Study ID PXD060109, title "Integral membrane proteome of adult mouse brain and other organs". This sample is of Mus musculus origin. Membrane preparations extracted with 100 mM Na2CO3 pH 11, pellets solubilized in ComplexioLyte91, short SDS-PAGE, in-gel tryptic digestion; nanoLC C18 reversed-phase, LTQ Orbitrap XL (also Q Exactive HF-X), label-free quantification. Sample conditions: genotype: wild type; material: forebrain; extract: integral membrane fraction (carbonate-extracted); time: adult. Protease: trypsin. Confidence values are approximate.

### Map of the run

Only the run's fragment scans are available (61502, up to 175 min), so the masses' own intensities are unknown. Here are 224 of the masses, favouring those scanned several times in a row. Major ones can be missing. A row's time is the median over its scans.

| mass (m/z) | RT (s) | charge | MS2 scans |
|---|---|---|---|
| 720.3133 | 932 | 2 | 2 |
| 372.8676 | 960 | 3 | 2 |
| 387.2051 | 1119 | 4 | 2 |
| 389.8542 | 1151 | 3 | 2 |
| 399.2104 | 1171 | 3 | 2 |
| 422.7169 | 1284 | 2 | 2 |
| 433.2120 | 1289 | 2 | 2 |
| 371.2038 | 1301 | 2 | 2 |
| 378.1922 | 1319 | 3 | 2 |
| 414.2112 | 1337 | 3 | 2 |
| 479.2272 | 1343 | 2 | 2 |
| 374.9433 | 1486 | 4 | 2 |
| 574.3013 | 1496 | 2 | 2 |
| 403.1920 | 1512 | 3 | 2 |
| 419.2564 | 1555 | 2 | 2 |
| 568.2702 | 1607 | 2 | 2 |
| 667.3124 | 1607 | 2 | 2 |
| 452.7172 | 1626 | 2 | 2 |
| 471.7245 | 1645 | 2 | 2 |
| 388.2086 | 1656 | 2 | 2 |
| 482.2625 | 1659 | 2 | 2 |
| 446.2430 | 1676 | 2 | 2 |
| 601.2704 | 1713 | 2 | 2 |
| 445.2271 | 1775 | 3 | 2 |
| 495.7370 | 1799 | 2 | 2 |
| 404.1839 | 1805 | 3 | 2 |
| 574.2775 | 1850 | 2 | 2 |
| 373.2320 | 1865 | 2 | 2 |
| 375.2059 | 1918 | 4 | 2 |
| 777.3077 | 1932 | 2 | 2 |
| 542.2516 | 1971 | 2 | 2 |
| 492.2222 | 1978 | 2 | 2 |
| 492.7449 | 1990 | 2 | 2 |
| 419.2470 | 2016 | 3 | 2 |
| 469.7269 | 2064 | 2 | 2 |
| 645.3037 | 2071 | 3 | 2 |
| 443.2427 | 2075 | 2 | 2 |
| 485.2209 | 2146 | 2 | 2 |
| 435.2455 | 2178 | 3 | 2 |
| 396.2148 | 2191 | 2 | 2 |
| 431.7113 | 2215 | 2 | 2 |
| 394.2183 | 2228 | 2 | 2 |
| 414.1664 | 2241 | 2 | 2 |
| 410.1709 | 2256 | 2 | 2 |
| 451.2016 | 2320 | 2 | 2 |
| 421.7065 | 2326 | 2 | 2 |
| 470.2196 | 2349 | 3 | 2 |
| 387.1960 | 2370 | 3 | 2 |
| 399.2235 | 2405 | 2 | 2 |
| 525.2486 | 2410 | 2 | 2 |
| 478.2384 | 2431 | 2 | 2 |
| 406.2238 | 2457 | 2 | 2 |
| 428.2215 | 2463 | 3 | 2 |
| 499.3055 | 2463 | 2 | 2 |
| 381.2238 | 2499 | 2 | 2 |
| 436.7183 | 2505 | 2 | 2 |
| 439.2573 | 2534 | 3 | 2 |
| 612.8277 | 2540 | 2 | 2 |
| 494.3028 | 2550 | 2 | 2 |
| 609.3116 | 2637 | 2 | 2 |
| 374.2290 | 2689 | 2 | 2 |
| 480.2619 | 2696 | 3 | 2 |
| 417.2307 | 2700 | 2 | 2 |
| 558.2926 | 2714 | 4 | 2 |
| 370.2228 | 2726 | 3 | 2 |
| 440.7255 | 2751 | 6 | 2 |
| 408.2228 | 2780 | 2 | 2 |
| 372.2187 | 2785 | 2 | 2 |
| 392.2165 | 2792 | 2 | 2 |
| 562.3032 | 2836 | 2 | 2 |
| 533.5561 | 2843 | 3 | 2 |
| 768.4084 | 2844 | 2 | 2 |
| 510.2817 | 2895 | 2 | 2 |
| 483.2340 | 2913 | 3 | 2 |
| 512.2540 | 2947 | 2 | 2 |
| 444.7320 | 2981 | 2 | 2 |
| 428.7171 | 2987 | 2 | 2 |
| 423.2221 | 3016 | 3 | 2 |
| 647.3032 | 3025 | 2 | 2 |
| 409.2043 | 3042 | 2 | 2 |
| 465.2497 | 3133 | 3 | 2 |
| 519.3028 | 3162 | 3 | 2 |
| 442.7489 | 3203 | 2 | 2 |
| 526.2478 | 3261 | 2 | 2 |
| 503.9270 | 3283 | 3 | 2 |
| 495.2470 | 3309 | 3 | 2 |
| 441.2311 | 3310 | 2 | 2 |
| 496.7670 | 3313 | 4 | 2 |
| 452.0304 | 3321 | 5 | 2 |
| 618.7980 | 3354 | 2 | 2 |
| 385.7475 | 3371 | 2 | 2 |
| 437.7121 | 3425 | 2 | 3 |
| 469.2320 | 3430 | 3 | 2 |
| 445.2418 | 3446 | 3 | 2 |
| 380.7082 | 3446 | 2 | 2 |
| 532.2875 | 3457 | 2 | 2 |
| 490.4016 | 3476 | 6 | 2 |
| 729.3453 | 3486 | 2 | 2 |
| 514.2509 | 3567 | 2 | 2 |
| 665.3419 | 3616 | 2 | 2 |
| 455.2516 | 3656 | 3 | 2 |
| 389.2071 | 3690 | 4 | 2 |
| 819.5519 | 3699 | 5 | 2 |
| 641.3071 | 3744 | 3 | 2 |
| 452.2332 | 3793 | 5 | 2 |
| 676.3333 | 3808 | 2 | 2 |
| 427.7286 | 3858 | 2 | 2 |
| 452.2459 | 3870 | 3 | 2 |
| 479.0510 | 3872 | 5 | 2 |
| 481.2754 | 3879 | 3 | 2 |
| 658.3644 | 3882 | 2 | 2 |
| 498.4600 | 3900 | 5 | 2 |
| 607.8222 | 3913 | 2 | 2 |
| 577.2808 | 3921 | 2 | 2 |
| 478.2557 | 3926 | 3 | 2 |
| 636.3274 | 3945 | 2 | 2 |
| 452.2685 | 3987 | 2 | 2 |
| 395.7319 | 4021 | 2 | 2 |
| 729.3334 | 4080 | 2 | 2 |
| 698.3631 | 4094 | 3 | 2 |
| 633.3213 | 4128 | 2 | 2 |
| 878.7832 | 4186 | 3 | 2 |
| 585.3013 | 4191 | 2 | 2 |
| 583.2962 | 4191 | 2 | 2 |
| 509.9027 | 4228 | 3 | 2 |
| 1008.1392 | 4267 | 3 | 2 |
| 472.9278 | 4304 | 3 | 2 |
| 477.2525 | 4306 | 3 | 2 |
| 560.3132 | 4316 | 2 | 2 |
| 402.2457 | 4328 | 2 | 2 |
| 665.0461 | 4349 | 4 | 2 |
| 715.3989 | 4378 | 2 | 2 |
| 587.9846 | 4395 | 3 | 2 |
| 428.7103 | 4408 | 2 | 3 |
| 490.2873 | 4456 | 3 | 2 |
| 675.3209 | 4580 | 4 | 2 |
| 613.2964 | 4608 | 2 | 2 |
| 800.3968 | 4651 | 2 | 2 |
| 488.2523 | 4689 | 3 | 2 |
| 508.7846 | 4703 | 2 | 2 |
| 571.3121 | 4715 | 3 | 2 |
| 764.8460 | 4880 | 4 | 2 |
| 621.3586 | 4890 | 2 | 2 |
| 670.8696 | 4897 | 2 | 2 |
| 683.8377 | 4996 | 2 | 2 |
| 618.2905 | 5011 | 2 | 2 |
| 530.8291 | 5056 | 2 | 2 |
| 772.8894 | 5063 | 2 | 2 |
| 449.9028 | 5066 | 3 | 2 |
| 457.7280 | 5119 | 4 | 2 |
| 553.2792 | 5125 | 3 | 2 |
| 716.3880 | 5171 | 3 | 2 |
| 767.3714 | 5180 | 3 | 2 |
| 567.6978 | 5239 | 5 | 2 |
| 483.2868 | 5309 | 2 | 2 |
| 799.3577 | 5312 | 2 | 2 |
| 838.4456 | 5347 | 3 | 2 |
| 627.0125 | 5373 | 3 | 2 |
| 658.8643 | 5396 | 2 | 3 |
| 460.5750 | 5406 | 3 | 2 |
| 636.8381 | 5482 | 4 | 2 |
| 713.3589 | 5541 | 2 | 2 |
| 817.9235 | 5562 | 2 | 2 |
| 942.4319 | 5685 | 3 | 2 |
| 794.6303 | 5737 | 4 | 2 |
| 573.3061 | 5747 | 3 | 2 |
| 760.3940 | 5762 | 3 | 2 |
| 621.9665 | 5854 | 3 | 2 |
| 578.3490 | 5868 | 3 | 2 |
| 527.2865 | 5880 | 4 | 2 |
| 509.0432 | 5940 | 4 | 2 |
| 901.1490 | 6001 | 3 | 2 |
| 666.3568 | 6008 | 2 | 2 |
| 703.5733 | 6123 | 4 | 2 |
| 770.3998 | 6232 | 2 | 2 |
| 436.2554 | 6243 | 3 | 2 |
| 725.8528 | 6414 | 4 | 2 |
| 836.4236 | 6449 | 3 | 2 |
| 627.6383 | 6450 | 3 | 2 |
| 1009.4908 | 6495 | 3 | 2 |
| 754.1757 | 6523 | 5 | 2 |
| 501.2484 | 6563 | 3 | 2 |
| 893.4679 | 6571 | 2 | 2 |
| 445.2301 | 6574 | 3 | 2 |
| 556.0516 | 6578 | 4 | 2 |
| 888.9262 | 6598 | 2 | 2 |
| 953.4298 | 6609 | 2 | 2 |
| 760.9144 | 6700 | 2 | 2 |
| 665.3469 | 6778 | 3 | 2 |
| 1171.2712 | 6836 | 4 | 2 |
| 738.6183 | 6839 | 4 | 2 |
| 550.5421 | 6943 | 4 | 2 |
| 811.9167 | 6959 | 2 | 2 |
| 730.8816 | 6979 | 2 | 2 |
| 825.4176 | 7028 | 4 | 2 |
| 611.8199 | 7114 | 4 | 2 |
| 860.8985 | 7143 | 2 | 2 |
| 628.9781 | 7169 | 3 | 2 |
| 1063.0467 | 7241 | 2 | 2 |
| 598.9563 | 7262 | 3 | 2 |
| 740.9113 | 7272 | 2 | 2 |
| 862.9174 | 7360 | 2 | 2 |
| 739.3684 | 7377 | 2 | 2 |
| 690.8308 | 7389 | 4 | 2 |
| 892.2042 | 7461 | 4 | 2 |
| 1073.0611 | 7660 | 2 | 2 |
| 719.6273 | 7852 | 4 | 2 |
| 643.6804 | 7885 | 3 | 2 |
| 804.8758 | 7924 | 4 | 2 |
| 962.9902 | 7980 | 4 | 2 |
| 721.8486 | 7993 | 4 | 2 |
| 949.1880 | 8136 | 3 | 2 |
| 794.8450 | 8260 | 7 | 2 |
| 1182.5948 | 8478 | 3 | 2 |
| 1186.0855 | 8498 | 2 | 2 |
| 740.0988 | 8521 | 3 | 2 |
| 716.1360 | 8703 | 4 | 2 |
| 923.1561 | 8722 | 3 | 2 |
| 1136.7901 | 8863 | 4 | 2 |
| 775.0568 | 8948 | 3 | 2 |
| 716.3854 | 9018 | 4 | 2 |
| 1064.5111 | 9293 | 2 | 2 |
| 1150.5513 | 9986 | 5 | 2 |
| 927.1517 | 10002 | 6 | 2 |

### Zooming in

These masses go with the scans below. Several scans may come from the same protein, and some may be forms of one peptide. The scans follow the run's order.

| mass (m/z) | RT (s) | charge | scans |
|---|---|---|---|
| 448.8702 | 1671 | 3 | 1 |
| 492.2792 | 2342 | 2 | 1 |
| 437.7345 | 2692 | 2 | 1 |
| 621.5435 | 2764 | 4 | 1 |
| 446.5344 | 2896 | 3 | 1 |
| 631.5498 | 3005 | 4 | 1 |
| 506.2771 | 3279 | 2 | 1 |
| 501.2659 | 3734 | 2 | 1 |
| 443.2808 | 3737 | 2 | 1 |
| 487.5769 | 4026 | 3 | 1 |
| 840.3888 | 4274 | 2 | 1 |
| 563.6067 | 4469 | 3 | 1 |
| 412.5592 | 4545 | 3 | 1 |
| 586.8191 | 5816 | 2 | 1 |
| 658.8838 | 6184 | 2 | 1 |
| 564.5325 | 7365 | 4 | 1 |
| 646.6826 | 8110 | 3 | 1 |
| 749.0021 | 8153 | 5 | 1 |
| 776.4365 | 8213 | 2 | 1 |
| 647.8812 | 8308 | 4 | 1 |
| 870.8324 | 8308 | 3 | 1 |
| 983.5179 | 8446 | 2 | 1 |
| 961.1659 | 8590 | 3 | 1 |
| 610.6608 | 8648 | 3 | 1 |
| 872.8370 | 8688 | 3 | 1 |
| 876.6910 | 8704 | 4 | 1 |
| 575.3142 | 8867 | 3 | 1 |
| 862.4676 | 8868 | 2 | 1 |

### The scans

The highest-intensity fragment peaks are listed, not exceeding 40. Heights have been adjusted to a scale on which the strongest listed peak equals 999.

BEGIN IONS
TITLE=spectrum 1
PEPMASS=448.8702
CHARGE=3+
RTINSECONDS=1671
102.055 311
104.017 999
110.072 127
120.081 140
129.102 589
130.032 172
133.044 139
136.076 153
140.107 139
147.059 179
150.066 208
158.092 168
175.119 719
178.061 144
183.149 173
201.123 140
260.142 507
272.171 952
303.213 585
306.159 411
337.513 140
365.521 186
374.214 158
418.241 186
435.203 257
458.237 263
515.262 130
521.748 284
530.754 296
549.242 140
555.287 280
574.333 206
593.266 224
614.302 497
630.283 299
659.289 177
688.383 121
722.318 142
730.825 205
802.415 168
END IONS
Suggested sequence: RGDSVDC[Carbamidomethyl]PPEGR
Confidence in the match: 0.90
Peaks accounted for:
ion	m/z
imm(E)	102.06
imm(C(cam))	133.04
y1-NH3	158.09
y1	175.12
y4	458.24
b5	515.26
y5	555.29
b6	630.28

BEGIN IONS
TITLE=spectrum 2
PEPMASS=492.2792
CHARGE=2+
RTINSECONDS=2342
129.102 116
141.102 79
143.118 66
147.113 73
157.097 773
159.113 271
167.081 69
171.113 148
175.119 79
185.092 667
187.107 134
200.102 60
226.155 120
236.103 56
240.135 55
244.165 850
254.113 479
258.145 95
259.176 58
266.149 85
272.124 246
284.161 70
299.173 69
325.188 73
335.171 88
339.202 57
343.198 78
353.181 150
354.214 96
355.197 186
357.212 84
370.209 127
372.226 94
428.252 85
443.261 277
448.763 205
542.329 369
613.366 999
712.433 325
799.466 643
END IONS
Suggested sequence: SPSVAVAQPK
Confidence in the match: 0.99
Peaks accounted for:
ion	m/z
y1-H2O	129.10
internal VA-CO	143.12
y1	147.11
a2	157.10
internal SV-CO	159.11
b2-H2O	167.08
internal VA	171.11
b2	185.09
internal SV	187.11
internal AQ	200.10
y2-H2O	226.16
internal SVA-H2O	240.14
y2	244.17
b3-H2O	254.11
internal SVA	258.15
internal PSV-H2O	266.15
b3	272.12
internal PSV	284.16
internal VAQ	299.17
b4-H2O	353.18
y3-H2O	354.21
y3-NH3	355.20
internal SVAV	357.21
internal AVAQ	370.21
y3	372.23
y4	443.26
y9 2+	448.76
y5	542.33
y6	613.37
y7	712.43
y8	799.47

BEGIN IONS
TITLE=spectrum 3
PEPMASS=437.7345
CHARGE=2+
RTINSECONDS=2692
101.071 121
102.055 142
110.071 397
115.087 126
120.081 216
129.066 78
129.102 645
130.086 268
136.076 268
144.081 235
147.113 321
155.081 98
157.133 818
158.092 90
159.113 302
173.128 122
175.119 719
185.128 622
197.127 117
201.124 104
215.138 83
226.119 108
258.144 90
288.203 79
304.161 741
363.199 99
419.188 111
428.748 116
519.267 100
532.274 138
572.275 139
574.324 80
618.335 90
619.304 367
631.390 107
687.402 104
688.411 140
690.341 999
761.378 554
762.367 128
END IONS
Suggested sequence: LAASLDER
Confidence in the match: 0.99
Peaks accounted for:
ion	m/z
imm(E)	102.06
a2	157.13
y1-NH3	158.09
internal SL-CO	173.13
y1	175.12
b2	185.13
internal SL	201.12
y2	304.16
y3	419.19
y4	532.27
y5	619.30
y6	690.34
y7	761.38

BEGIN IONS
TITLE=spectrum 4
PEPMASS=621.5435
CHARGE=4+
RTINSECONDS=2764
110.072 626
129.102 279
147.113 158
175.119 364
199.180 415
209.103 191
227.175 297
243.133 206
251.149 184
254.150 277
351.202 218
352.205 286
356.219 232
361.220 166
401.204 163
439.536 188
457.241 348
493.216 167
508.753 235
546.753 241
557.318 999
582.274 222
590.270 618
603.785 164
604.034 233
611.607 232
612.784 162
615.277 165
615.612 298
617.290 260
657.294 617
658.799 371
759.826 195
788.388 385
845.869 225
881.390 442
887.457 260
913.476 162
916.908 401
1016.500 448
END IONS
Suggested sequence: ASLELHAATASDHSSSGNDRDSVR
Confidence in the match: 0.90
Peaks accounted for:
ion	m/z
imm(H)	110.07
y1	175.12
internal HA	209.10
internal LE	243.13
internal LH	251.15
b3-H2O	254.15
internal LEL	356.22
y3	361.22
b4	401.20
y12 3+	439.54
y10 2+	546.75
y11 2+	590.27
y23 4+	603.79
y23 4+ iso1	604.03
y18 3+	611.61
precursor-NH3 4+	617.29
y19 3+	657.29
y12 2+	658.80
y14 2+	759.83
y16 2+	845.87
y17 2+	881.39
y18 2+	916.91

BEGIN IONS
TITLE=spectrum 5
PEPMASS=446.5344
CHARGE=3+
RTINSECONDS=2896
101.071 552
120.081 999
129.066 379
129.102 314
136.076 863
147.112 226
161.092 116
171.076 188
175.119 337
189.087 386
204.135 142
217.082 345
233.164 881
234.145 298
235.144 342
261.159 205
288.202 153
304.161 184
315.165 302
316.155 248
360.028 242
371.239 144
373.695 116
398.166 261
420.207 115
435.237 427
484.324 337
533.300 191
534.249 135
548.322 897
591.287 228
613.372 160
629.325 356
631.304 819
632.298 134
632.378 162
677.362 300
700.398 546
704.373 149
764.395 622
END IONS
Suggested sequence: none found

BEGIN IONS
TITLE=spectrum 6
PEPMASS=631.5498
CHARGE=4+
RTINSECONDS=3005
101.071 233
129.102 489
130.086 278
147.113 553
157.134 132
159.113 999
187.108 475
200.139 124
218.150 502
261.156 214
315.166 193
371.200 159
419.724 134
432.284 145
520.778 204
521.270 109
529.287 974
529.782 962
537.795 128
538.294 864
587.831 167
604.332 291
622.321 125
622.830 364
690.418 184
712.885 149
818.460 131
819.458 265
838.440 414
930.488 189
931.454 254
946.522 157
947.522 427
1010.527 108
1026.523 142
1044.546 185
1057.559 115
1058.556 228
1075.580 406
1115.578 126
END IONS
Suggested sequence: IATIHEC[Carbamidomethyl]DSGEASAAATPHPATTSK
Confidence in the match: 0.60
Peaks accounted for:
ion	m/z
y1-H2O	129.10
y1-NH3	130.09
y1	147.11
a2	157.13
y7 2+	371.20
y8 2+	419.72
y6	604.33
y8	838.44
y10	1010.53

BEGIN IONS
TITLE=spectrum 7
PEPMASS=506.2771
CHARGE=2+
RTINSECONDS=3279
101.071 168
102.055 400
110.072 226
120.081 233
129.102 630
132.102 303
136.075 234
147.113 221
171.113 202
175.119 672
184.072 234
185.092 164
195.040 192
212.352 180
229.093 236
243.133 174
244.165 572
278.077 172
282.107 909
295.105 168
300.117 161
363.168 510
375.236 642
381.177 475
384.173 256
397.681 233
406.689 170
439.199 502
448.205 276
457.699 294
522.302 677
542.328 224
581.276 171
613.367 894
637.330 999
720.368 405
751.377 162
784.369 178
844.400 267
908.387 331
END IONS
Relative to scan 2, this peptide measures about 28.00 Da heavier. Shared peaks include that scan's y1, y2, y5 and y6. Moved by the same mass: that scan's b3 to 300.12.
Suggested sequence: [Formyl]-SPSVAVAQPK
Confidence in the match: 0.55
Other possibilities: SPS[Formyl]VAVAQPK [0.30]
Fragments explained for the first candidate:
ion	m/z
imm(Q)	101.07
y1-H2O	129.10
y1	147.11
a2	185.09
y2	244.17
b3-H2O	282.11
b3	300.12
b4-H2O	381.18
y5	542.33
y6	613.37

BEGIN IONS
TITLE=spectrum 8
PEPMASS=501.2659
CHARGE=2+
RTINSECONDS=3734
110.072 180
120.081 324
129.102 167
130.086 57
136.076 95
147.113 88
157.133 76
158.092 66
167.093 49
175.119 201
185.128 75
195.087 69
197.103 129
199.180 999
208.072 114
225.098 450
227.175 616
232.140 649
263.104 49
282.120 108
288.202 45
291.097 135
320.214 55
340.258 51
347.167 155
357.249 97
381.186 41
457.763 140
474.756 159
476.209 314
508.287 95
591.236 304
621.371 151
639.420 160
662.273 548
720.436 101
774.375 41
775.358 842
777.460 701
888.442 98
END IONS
Suggested sequence: LLLADEN[Deamidated]GR
Confidence in the match: 0.99
Peaks accounted for:
ion	m/z
internal LA-CO	157.13
y1-NH3	158.09
y1	175.12
internal LA	185.13
a2	199.18
b2	227.18
y2	232.14
b3	340.26
y3	347.17
y4	476.21
y5	591.24
y6	662.27
y7	775.36
y8	888.44

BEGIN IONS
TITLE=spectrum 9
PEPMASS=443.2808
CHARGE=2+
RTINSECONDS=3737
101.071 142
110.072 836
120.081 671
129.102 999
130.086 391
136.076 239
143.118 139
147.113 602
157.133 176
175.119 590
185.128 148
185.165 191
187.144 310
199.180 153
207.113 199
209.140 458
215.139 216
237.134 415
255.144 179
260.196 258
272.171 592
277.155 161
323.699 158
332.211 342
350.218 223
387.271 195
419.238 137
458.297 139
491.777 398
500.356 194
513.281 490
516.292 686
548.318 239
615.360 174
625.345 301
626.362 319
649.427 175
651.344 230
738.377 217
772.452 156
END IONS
Suggested sequence: HVIYILK
Confidence in the match: 0.99
Peaks accounted for:
ion	m/z
imm(H)	110.07
y1-H2O	129.10
y1-NH3	130.09
imm(Y)	136.08
y1	147.11
a2	209.14
b2	237.13
y2	260.20
b3-H2O	332.21
b3	350.22
b4	513.28
b5	626.36
y5	649.43

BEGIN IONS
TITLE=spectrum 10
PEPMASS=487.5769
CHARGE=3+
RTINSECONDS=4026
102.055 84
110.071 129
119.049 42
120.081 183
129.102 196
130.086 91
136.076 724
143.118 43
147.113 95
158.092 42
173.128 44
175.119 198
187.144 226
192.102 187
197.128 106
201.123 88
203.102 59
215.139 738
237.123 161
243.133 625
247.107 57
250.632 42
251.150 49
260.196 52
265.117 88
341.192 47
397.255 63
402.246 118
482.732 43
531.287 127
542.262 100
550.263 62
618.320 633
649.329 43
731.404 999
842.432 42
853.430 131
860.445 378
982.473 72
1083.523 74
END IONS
Suggested sequence: YTLTEGDFHHLK
Confidence in the match: 0.99
Peaks accounted for:
ion	m/z
imm(E)	102.06
imm(H)	110.07
imm(F)	120.08
y1-H2O	129.10
y1-NH3	130.09
imm(Y)	136.08
y1	147.11
a2	237.12
b2-H2O	247.11
y2	260.20
b2	265.12
y5 2+	341.19
y3	397.26
y8-H2O 2+	482.73
y9 2+	542.26
y11 2+	649.33
y7	853.43
y8	982.47
y9	1083.52
Probably mixed in: IEISELNR, charge 2, m/z 487.27; its peaks: y1 175.12, b2 243.13, y3 402.25, y4 531.29, y5 618.32, y6 731.40, y7 860.45

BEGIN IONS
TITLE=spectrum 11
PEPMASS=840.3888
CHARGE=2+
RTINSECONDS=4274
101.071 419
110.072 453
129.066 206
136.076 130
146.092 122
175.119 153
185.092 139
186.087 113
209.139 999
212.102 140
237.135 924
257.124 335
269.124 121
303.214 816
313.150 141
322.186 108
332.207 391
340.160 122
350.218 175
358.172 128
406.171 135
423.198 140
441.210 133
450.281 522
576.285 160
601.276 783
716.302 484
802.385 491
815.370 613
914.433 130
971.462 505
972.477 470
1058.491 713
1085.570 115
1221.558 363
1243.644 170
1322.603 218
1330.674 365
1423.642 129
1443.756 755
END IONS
Suggested sequence: AGQTTYSGVVDC[Trioxidation]FRK
Confidence in the match: 0.90
Peaks accounted for:
ion	m/z
a2	101.07
b2	129.07
imm(Y)	136.08
internal GQ	186.09
b3	257.12
y2	303.21
b4-H2O	340.16
b4	358.17
b5-H2O	441.21
y3	450.28
y4	601.28
y5	716.30
y6	815.37
y7	914.43
y8	971.46
y9	1058.49
y10	1221.56
y11	1322.60
y12	1423.64

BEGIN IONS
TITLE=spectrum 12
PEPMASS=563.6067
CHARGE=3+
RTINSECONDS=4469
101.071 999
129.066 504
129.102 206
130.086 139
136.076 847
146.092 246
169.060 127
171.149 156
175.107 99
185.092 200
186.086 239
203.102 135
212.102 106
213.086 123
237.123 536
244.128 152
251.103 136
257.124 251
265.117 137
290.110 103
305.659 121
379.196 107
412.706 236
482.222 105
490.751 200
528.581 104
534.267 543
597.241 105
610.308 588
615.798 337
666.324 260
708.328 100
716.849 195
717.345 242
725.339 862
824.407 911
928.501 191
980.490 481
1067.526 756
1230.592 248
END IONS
Compared with scan 11, this peptide measures about 9.04 Da heavier. Recurring here: scan 11's b2 and b3. Shifted by that mass: scan 11's y4 to 610.31, y5 to 725.34, y6 to 824.41, y8 to 980.49, y9 to 1067.53.
Suggested sequence: AGQTTYSGVVDC[Carbamidomethyl]FRK
Confidence in the match: 0.99
Peaks accounted for:
ion	m/z
a2	101.07
b2	129.07
y1-H2O	129.10
y1-NH3	130.09
imm(Y)	136.08
internal TT-CO	175.11
internal TT-H2O	185.09
internal GQ	186.09
internal TT	203.10
internal TY-CO	237.12
internal SGV	244.13
internal YS	251.10
b3	257.12
internal TY	265.12
y4 2+	305.66
y6 2+	412.71
y8 2+	490.75
y9 2+	534.27
y4	610.31
y10 2+	615.80
y11 2+	666.32
y12-NH3 2+	708.33
y12 2+	716.85
y12 2+ iso1	717.35
y5	725.34
y6	824.41
y8	980.49
y9	1067.53
y10	1230.59

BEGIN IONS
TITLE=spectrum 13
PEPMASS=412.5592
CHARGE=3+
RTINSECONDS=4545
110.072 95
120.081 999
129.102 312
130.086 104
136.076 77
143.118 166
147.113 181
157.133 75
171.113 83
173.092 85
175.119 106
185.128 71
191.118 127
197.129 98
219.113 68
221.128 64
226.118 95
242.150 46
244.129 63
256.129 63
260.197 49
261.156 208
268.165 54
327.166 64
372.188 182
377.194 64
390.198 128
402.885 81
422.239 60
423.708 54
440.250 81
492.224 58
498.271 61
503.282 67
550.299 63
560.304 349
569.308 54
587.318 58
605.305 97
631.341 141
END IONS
Suggested sequence: LATATFAGIENK
Confidence in the match: 0.99
Peaks accounted for:
ion	m/z
imm(F)	120.08
y1-H2O	129.10
y1-NH3	130.09
internal GI-CO	143.12
y1	147.11
a2	157.13
internal GI	171.11
internal AT	173.09
b2	185.13
internal FA-CO	191.12
internal FA	219.11
internal AGI	242.15
y2-NH3	244.13
y2	261.16
b3-H2O	268.17
y3-H2O	372.19
y3	390.20
b5-H2O	440.25
y4	503.28
y5	560.30
b6-H2O	587.32
y6	631.34

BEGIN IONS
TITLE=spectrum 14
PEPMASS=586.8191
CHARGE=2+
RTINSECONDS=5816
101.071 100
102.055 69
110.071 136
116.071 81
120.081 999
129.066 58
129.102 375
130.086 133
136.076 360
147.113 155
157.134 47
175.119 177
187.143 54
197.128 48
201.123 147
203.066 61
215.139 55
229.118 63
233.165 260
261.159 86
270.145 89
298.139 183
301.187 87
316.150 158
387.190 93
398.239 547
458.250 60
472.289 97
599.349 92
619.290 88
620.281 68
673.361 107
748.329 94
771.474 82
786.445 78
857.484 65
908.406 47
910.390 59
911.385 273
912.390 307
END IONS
Suggested sequence: DSLAIFQPPGK
Confidence in the match: 0.99
Peaks accounted for:
ion	m/z
imm(Q)	101.07
imm(F)	120.08
y1-H2O	129.10
y1-NH3	130.09
y1	147.11
internal SL	201.12
b2	203.07
internal IF-CO	233.17
internal IF	261.16
b3-H2O	298.14
y3	301.19
b3	316.15
b4	387.19
y4	398.24
y6	673.36
y7	786.45
y8	857.48

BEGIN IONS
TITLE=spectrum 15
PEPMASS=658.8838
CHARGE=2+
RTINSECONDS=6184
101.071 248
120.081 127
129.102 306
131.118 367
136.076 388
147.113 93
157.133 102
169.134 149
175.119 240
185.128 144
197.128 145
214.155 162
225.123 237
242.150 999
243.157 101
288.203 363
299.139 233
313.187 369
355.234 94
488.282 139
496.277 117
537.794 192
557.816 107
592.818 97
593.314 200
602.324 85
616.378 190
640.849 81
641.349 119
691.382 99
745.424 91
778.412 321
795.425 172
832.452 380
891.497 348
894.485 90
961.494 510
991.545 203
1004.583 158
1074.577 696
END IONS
Suggested sequence: LAQILSAC[Carbamidomethyl]ILSK
Confidence in the match: 0.99
Peaks accounted for:
ion	m/z
imm(Q)	101.07
y1-H2O	129.10
y1	147.11
a2	157.13
b2	185.13
b3	313.19
y10-H2O 2+	557.82
y6	691.38
y7	778.41
y8	891.50
y9	1004.58

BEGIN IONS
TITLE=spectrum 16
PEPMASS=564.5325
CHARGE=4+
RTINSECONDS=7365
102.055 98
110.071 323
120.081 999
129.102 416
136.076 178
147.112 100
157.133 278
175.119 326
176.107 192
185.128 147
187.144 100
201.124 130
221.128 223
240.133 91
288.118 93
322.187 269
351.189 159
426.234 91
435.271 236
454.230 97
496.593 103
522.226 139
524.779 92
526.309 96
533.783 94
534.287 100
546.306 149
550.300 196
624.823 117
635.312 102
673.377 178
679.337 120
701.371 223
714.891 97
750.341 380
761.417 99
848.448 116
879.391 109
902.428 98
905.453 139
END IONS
Suggested sequence: RDYSIDEKTDALFHEFLR
Confidence in the match: 0.99
Peaks accounted for:
ion	m/z
imm(E)	102.06
imm(H)	110.07
imm(F)	120.08
imm(Y)	136.08
internal AL-CO	157.13
y1	175.12
internal AL	185.13
internal SI	201.12
internal TDA	288.12
y5 2+	351.19
y3	435.27
b4	522.23
y4-H2O	546.31
y10 2+	624.82
b5	635.31
y5	701.37
b6	750.34
y6	848.45
b7	879.39

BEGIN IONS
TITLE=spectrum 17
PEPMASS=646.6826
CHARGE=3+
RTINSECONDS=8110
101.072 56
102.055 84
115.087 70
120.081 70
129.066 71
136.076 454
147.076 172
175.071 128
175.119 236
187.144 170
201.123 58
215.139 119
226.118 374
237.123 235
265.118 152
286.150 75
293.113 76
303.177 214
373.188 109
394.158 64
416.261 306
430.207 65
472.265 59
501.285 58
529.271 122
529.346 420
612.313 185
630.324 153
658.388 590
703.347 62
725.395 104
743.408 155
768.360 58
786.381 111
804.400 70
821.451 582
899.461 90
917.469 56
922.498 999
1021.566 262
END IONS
Suggested sequence: SSPQFGVTLVTYELLQR
Confidence in the match: 0.99
Peaks accounted for:
ion	m/z
imm(Q)	101.07
imm(E)	102.06
imm(F)	120.08
imm(Y)	136.08
a2	147.08
b2	175.07
y1	175.12
internal TL-CO	187.14
internal VT	201.12
internal TL	215.14
internal PQ	226.12
internal TY-CO	237.12
internal TY	265.12
y2-NH3	286.15
internal YE	293.11
y2	303.18
internal PQF	373.19
internal TYE	394.16
y3	416.26
internal PQFG	430.21
y4	529.35
internal PQFGVT	630.32
y5	658.39
b7	703.35
b8-H2O	786.38
y6	821.45
b9-H2O	899.46
b9	917.47
y7	922.50
y8	1021.57

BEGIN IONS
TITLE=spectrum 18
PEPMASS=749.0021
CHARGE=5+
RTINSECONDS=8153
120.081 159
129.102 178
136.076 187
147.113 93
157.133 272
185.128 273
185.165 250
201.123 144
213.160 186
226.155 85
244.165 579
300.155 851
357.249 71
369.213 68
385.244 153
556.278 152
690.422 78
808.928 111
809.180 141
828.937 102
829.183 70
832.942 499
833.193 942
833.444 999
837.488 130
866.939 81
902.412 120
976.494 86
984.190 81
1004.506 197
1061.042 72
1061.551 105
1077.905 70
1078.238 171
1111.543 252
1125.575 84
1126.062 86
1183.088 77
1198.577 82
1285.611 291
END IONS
Suggested sequence: IADLPPANPDHIGGYRLATATFAGIENKFGLYLPK
Confidence in the match: 0.90
Peaks accounted for:
ion	m/z
imm(F)	120.08
y1-H2O	129.10
imm(Y)	136.08
y1	147.11
a2	157.13
b2	185.13
y2-H2O	226.16
y2	244.17
b3	300.16
y3	357.25
y6	690.42
y7	837.49
b10	1004.51
y30 3+	1077.91
y30 3+ iso1	1078.24

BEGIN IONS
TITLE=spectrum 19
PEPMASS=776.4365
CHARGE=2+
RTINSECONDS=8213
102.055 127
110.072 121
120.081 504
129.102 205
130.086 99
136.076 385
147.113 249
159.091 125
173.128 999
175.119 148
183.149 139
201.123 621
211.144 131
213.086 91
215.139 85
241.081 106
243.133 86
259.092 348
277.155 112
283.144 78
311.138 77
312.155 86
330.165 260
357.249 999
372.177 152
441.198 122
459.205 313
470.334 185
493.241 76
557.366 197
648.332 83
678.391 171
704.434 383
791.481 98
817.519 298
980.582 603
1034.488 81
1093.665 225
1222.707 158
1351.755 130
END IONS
Suggested sequence: SLEEIYLFSLPIK
Confidence in the match: 0.99
Peaks accounted for:
ion	m/z
imm(E)	102.06
imm(F)	120.08
y1-H2O	129.10
y1-NH3	130.09
imm(Y)	136.08
y1	147.11
a2	173.13
internal LP-CO	183.15
b2	201.12
internal LP	211.14
internal LE-CO	215.14
internal EE-H2O	241.08
internal LE	243.13
internal EE	259.09
internal IY	277.16
b3-H2O	312.16
b3	330.17
y3	357.25
internal LEE	372.18
b4-H2O	441.20
b4	459.21
y4	470.33
y5	557.37
y6	704.43
y7	817.52
y8	980.58
y9	1093.67
y10	1222.71
y11	1351.76

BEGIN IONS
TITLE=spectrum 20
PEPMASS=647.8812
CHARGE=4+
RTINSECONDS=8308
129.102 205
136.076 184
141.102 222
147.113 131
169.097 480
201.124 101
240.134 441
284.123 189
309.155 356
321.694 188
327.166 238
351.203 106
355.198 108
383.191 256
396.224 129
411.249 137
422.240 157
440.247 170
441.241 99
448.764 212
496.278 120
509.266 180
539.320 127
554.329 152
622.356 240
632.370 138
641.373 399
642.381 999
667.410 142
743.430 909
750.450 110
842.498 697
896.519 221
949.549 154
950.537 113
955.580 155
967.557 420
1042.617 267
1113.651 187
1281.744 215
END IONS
Suggested sequence: VGGINLLTAGALAGVPAASLVTPADVIK
Confidence in the match: 0.90
Peaks accounted for:
ion	m/z
a2	129.10
internal PA-CO	141.10
y1	147.11
internal PA	169.10
internal SL	201.12
internal PAA	240.13
internal PAD	284.12
y6 2+	321.69
internal PAAS	327.17
internal PADV	383.19
internal PAASL	440.25
b5	441.24
internal PADVI	496.28
internal PAASLV	539.32
b6	554.33
y13-H2O 2+	632.37
y13 2+	641.37
y6	642.38
b7	667.41
y7	743.43
b8-H2O	750.45
y8	842.50
b10	896.52
b11-H2O	949.55
b11-NH3	950.54
y9	955.58
b11	967.56
y10	1042.62
y11	1113.65
y13	1281.74

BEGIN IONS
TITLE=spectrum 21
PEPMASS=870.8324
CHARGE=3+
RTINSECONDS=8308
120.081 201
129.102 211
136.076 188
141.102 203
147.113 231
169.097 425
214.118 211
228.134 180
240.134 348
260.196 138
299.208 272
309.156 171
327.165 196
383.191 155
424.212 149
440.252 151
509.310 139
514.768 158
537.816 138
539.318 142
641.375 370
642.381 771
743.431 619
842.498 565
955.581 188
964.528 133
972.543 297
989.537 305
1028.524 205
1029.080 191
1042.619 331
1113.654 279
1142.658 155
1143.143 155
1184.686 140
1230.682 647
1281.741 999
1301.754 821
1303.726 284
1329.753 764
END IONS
Suggested sequence: unknown

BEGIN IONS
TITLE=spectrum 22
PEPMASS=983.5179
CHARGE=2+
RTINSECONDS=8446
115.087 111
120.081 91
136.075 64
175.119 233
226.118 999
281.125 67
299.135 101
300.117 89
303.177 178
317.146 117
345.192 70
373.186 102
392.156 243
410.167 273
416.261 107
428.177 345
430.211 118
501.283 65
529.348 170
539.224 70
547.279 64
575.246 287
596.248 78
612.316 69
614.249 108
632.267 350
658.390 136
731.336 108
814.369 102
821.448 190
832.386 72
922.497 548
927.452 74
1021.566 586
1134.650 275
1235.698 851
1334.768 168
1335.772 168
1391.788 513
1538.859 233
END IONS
Compared with scan 17, the neutral mass is about 28.00 Da heavier. The peaks in common include that scan's y1, y2, y3, y4, y5, y6, y7 and y8. Moved by the same mass: that scan's b7 to 731.34.
Suggested sequence: [Formyl]-SSPQFGVTLVTYELLQR
Confidence in the match: 0.65
Other possibilities: S[Formyl]SPQFGVTLVTYELLQR [0.10]; SS[Formyl]PQFGVTLVTYELLQR [0.10]
Fragments explained for the first candidate:
ion	m/z
imm(F)	120.08
imm(Y)	136.08
y1	175.12
internal PQ	226.12
b3	300.12
y2	303.18
internal PQF	373.19
b4-H2O	410.17
y3	416.26
b4	428.18
internal PQFG	430.21
y4	529.35
b5	575.25
b6	632.27
y5	658.39
b7	731.34
b8-H2O	814.37
y6	821.45
b8	832.39
y7	922.50
b9-H2O	927.45
y8	1021.57
y9	1134.65
y10	1235.70
y11	1334.77
y11 iso1	1335.77
y12	1391.79
y13	1538.86

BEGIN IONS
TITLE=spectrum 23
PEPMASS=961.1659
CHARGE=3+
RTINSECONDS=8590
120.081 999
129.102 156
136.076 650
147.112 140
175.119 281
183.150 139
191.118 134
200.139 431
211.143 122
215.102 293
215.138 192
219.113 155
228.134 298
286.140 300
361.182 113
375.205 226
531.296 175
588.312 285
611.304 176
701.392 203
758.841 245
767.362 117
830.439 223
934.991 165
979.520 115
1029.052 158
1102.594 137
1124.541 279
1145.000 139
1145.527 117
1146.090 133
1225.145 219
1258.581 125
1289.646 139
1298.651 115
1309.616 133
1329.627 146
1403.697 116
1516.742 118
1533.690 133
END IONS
Suggested sequence: VPEATPLLDASSLEYLFAQGQYDLIK
Confidence in the match: 0.55
Other possibilities: VDAFGTSFVLDVLLNHELLSSGYVER selected as M+1 [0.15]
Fragments explained for the first candidate:
ion	m/z
imm(F)	120.08
y1-H2O	129.10
imm(Y)	136.08
y1	147.11

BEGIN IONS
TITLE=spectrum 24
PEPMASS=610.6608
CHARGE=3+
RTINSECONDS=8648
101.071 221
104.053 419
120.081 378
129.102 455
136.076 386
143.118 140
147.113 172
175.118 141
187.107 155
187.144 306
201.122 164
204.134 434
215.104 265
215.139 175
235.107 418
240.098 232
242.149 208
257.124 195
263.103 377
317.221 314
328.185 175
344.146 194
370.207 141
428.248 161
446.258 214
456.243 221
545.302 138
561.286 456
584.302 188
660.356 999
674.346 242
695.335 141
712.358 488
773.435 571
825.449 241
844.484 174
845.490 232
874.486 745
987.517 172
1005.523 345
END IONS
Suggested sequence: VDLQQQIMTIVDELGK
Confidence in the match: 0.99
Peaks accounted for:
ion	m/z
imm(Q)	101.07
imm(M)	104.05
y1-H2O	129.10
y1	147.11
a2	187.11
internal TI-CO	187.14
y2	204.13
b2	215.10
internal TI	215.14
internal LQ	242.15
internal QQ	257.12
y3	317.22
b3	328.19
internal VDE	344.15
internal LQQ	370.21
y4-H2O	428.25
y4	446.26
b4	456.24
y5	561.29
b5	584.30
y6	660.36
b6-NH3	695.34
b6	712.36
y7	773.44
b7	825.45
y8	874.49
y9-H2O	987.52
y9	1005.52

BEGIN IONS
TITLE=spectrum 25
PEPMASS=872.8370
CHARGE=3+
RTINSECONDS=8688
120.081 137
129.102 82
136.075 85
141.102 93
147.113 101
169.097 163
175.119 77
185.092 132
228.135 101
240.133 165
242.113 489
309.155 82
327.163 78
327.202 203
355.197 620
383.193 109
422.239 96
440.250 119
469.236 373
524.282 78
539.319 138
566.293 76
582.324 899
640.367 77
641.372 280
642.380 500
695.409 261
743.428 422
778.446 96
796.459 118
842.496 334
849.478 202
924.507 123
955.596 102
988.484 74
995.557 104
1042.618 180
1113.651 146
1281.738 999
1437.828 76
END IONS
Compared with scan 20, the neutral mass is about 27.99 Da heavier. The peaks in common include scan 20's y1, y6, y7, y8, y10, y11, y13 and y13 2+. Moved by the same mass: that scan's b5 to 469.24, b6 to 582.32, b7 to 695.41, b10 to 924.51, b11 to 995.56.
Suggested sequence: [Formyl]-VGGINLLTAGALAGVPAASLVTPADVIK
Confidence in the match: 0.90
Peaks accounted for:
ion	m/z
y1-H2O	129.10
internal PA-CO	141.10
y1	147.11
internal PA	169.10
b2	185.09
internal IN	228.14
internal PAA	240.13
b3	242.11
internal PAAS	327.16
a4	327.20
b4	355.20
internal PADV	383.19
internal PAASL	440.25
b5	469.24
internal PAASLV	539.32
b6	582.32
y13 2+	641.37
y6	642.38
b7	695.41
y7	743.43
b8-H2O	778.45
b8	796.46
y8	842.50
b9-H2O	849.48
b10	924.51
b11	995.56
y10	1042.62
y11	1113.65
y13	1281.74
y15	1437.83

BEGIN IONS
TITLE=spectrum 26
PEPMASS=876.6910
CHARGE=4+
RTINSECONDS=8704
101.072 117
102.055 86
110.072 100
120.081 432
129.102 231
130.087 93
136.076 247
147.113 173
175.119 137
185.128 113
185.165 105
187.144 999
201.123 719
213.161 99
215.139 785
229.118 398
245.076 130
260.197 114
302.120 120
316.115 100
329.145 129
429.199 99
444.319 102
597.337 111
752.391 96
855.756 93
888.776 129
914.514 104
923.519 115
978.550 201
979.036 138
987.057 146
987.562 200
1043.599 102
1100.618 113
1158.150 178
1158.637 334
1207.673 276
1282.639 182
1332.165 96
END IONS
Suggested sequence: DLADELALVDVMEDKLKGEMMDLQHGSLFLK
Confidence in the match: 0.60
Peaks accounted for:
ion	m/z
imm(Q)	101.07
imm(E)	102.06
imm(H)	110.07
imm(F)	120.08
y1-H2O	129.10
y1-NH3	130.09
y1	147.11
a2	201.12
b2	229.12
y2	260.20
internal ADE	316.12
internal LADE	429.20
y22 2+	1282.64
y23 2+	1332.17

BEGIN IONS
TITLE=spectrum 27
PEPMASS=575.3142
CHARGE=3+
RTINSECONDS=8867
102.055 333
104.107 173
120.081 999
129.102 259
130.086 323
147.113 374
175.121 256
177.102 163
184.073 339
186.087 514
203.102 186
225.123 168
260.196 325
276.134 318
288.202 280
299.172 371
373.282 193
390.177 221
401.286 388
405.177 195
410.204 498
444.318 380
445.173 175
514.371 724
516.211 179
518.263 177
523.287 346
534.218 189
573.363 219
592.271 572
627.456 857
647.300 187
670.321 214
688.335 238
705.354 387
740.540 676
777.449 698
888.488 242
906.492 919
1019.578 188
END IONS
Suggested sequence: TTFQNLIEGFEALLK
Confidence in the match: 0.99
Peaks accounted for:
ion	m/z
imm(E)	102.06
imm(F)	120.08
y1-H2O	129.10
y1-NH3	130.09
y1	147.11
b2	203.10
y2	260.20
internal FQ	276.13
y3	373.28
internal FQN	390.18
internal GFEA	405.18
y4	444.32
y5	573.36
b5	592.27
b6-NH3	688.34
b6	705.35
y7	777.45
y8-H2O	888.49
y8	906.49
y9	1019.58

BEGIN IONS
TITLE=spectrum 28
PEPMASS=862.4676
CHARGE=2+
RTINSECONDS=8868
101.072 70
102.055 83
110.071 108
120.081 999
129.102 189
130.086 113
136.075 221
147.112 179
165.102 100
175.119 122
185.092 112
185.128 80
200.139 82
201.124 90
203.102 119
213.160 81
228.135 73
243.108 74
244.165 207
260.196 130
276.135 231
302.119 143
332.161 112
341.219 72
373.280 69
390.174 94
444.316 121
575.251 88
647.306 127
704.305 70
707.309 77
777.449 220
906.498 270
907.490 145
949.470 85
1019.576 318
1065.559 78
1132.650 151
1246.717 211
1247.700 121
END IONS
The same neutral mass as scan 27, in a different charge state and at about the same time. The peaks in common include that scan's b2, y1, y2, y3, y4, y7, y8 and y9.
Suggested sequence: TTFQNLIEGFEALLK
Confidence in the match: 0.99
Peaks accounted for:
ion	m/z
imm(Q)	101.07
imm(E)	102.06
imm(F)	120.08
y1-H2O	129.10
y1-NH3	130.09
y1	147.11
b2-H2O	185.09
internal AL	185.13
internal NL-CO	200.14
b2	203.10
internal NL	228.14
internal QN	243.11
y2	260.20
internal FQ	276.14
b3-H2O	332.16
internal NLI	341.22
y3	373.28
internal FQN	390.17
y4	444.32
y7	777.45
y8	906.50
y9	1019.58
y10	1132.65

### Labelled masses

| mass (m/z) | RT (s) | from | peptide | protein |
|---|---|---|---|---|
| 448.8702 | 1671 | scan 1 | RGDSVDC[Carbamidomethyl]PPEGR | Cbarp |
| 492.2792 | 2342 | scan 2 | SPSVAVAQPK | Slc25a12 |
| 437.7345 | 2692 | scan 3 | LAASLDER | Cbarp |
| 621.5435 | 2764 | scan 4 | ASLELHAATASDHSSSGNDRDSVR | Cbarp |
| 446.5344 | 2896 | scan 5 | not assigned | - |
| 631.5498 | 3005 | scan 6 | IATIHEC[Carbamidomethyl]DSGEASAAATPHPATTSK (uncertain) | Cbarp, if the peptide is right |
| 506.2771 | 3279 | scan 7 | [Formyl]-SPSVAVAQPK (site uncertain) | Slc25a12 |
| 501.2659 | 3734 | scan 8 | LLLADEN[Deamidated]GR | Slc25a12 |
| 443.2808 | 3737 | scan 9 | HVIYILK | Atat1 |
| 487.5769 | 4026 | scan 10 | YTLTEGDFHHLK | Cbarp |
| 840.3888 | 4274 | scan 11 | AGQTTYSGVVDC[Trioxidation]FRK | Slc25a12 |
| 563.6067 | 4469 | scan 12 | AGQTTYSGVVDC[Carbamidomethyl]FRK | Slc25a12 |
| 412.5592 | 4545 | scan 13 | LATATFAGIENK | Slc25a12 |
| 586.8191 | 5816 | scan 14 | DSLAIFQPPGK | Cbarp |
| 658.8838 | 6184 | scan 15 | LAQILSAC[Carbamidomethyl]ILSK | Porcn |
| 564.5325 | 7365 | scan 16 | RDYSIDEKTDALFHEFLR | Cbarp |
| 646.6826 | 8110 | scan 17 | SSPQFGVTLVTYELLQR | Slc25a12 |
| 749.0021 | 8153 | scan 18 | IADLPPANPDHIGGYRLATATFAGIENKFGLYLPK | Slc25a12 |
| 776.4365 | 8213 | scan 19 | SLEEIYLFSLPIK | Rps2 |
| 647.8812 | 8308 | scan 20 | VGGINLLTAGALAGVPAASLVTPADVIK | Slc25a12 |
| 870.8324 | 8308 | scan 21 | not assigned | - |
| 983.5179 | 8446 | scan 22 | [Formyl]-SSPQFGVTLVTYELLQR (site uncertain) | Slc25a12 |
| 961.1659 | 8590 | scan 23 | VPEATPLLDASSLEYLFAQGQYDLIK (uncertain) | Jak1, if the peptide is right |
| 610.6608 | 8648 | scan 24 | VDLQQQIMTIVDELGK | Atat1 |
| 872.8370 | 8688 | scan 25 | [Formyl]-VGGINLLTAGALAGVPAASLVTPADVIK | Slc25a12 |
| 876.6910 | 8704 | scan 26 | DLADELALVDVMEDKLKGEMMDLQHGSLFLK (uncertain) | Ldha, if the peptide is right |
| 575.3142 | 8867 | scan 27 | TTFQNLIEGFEALLK | Jak1 |
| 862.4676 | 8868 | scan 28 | TTFQNLIEGFEALLK | Jak1 |

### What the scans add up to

- Scans 1, 3, 4, 10, 14 and 16: 6 peptides of Voltage-dependent calcium channel beta subunit-associated regulatory protein (Cbarp, Q66L44). These scans cover residues 149-160, 199-209, 431-454, 534-551, 607-618 and 660-667 of its 698 residues. Scan 6 may belong here too.
- Scans 2, 7, 8, 11, 12, 13, 17, 18, 20, 22 and 25: 7 peptides of Electrogenic aspartate/glutamate antiporter SLC25A12, mitochondrial (Slc25a12, Q8BH59). These scans cover residues 507-543, 552-566, 587-603, 625-659 and 662-671 of its 677 residues.
- Scans 9 and 24: 2 peptides of Alpha-tubulin N-acetyltransferase 1 (Atat1, Q8K341). These scans cover residues 37-52 and 75-81 of its 421 residues.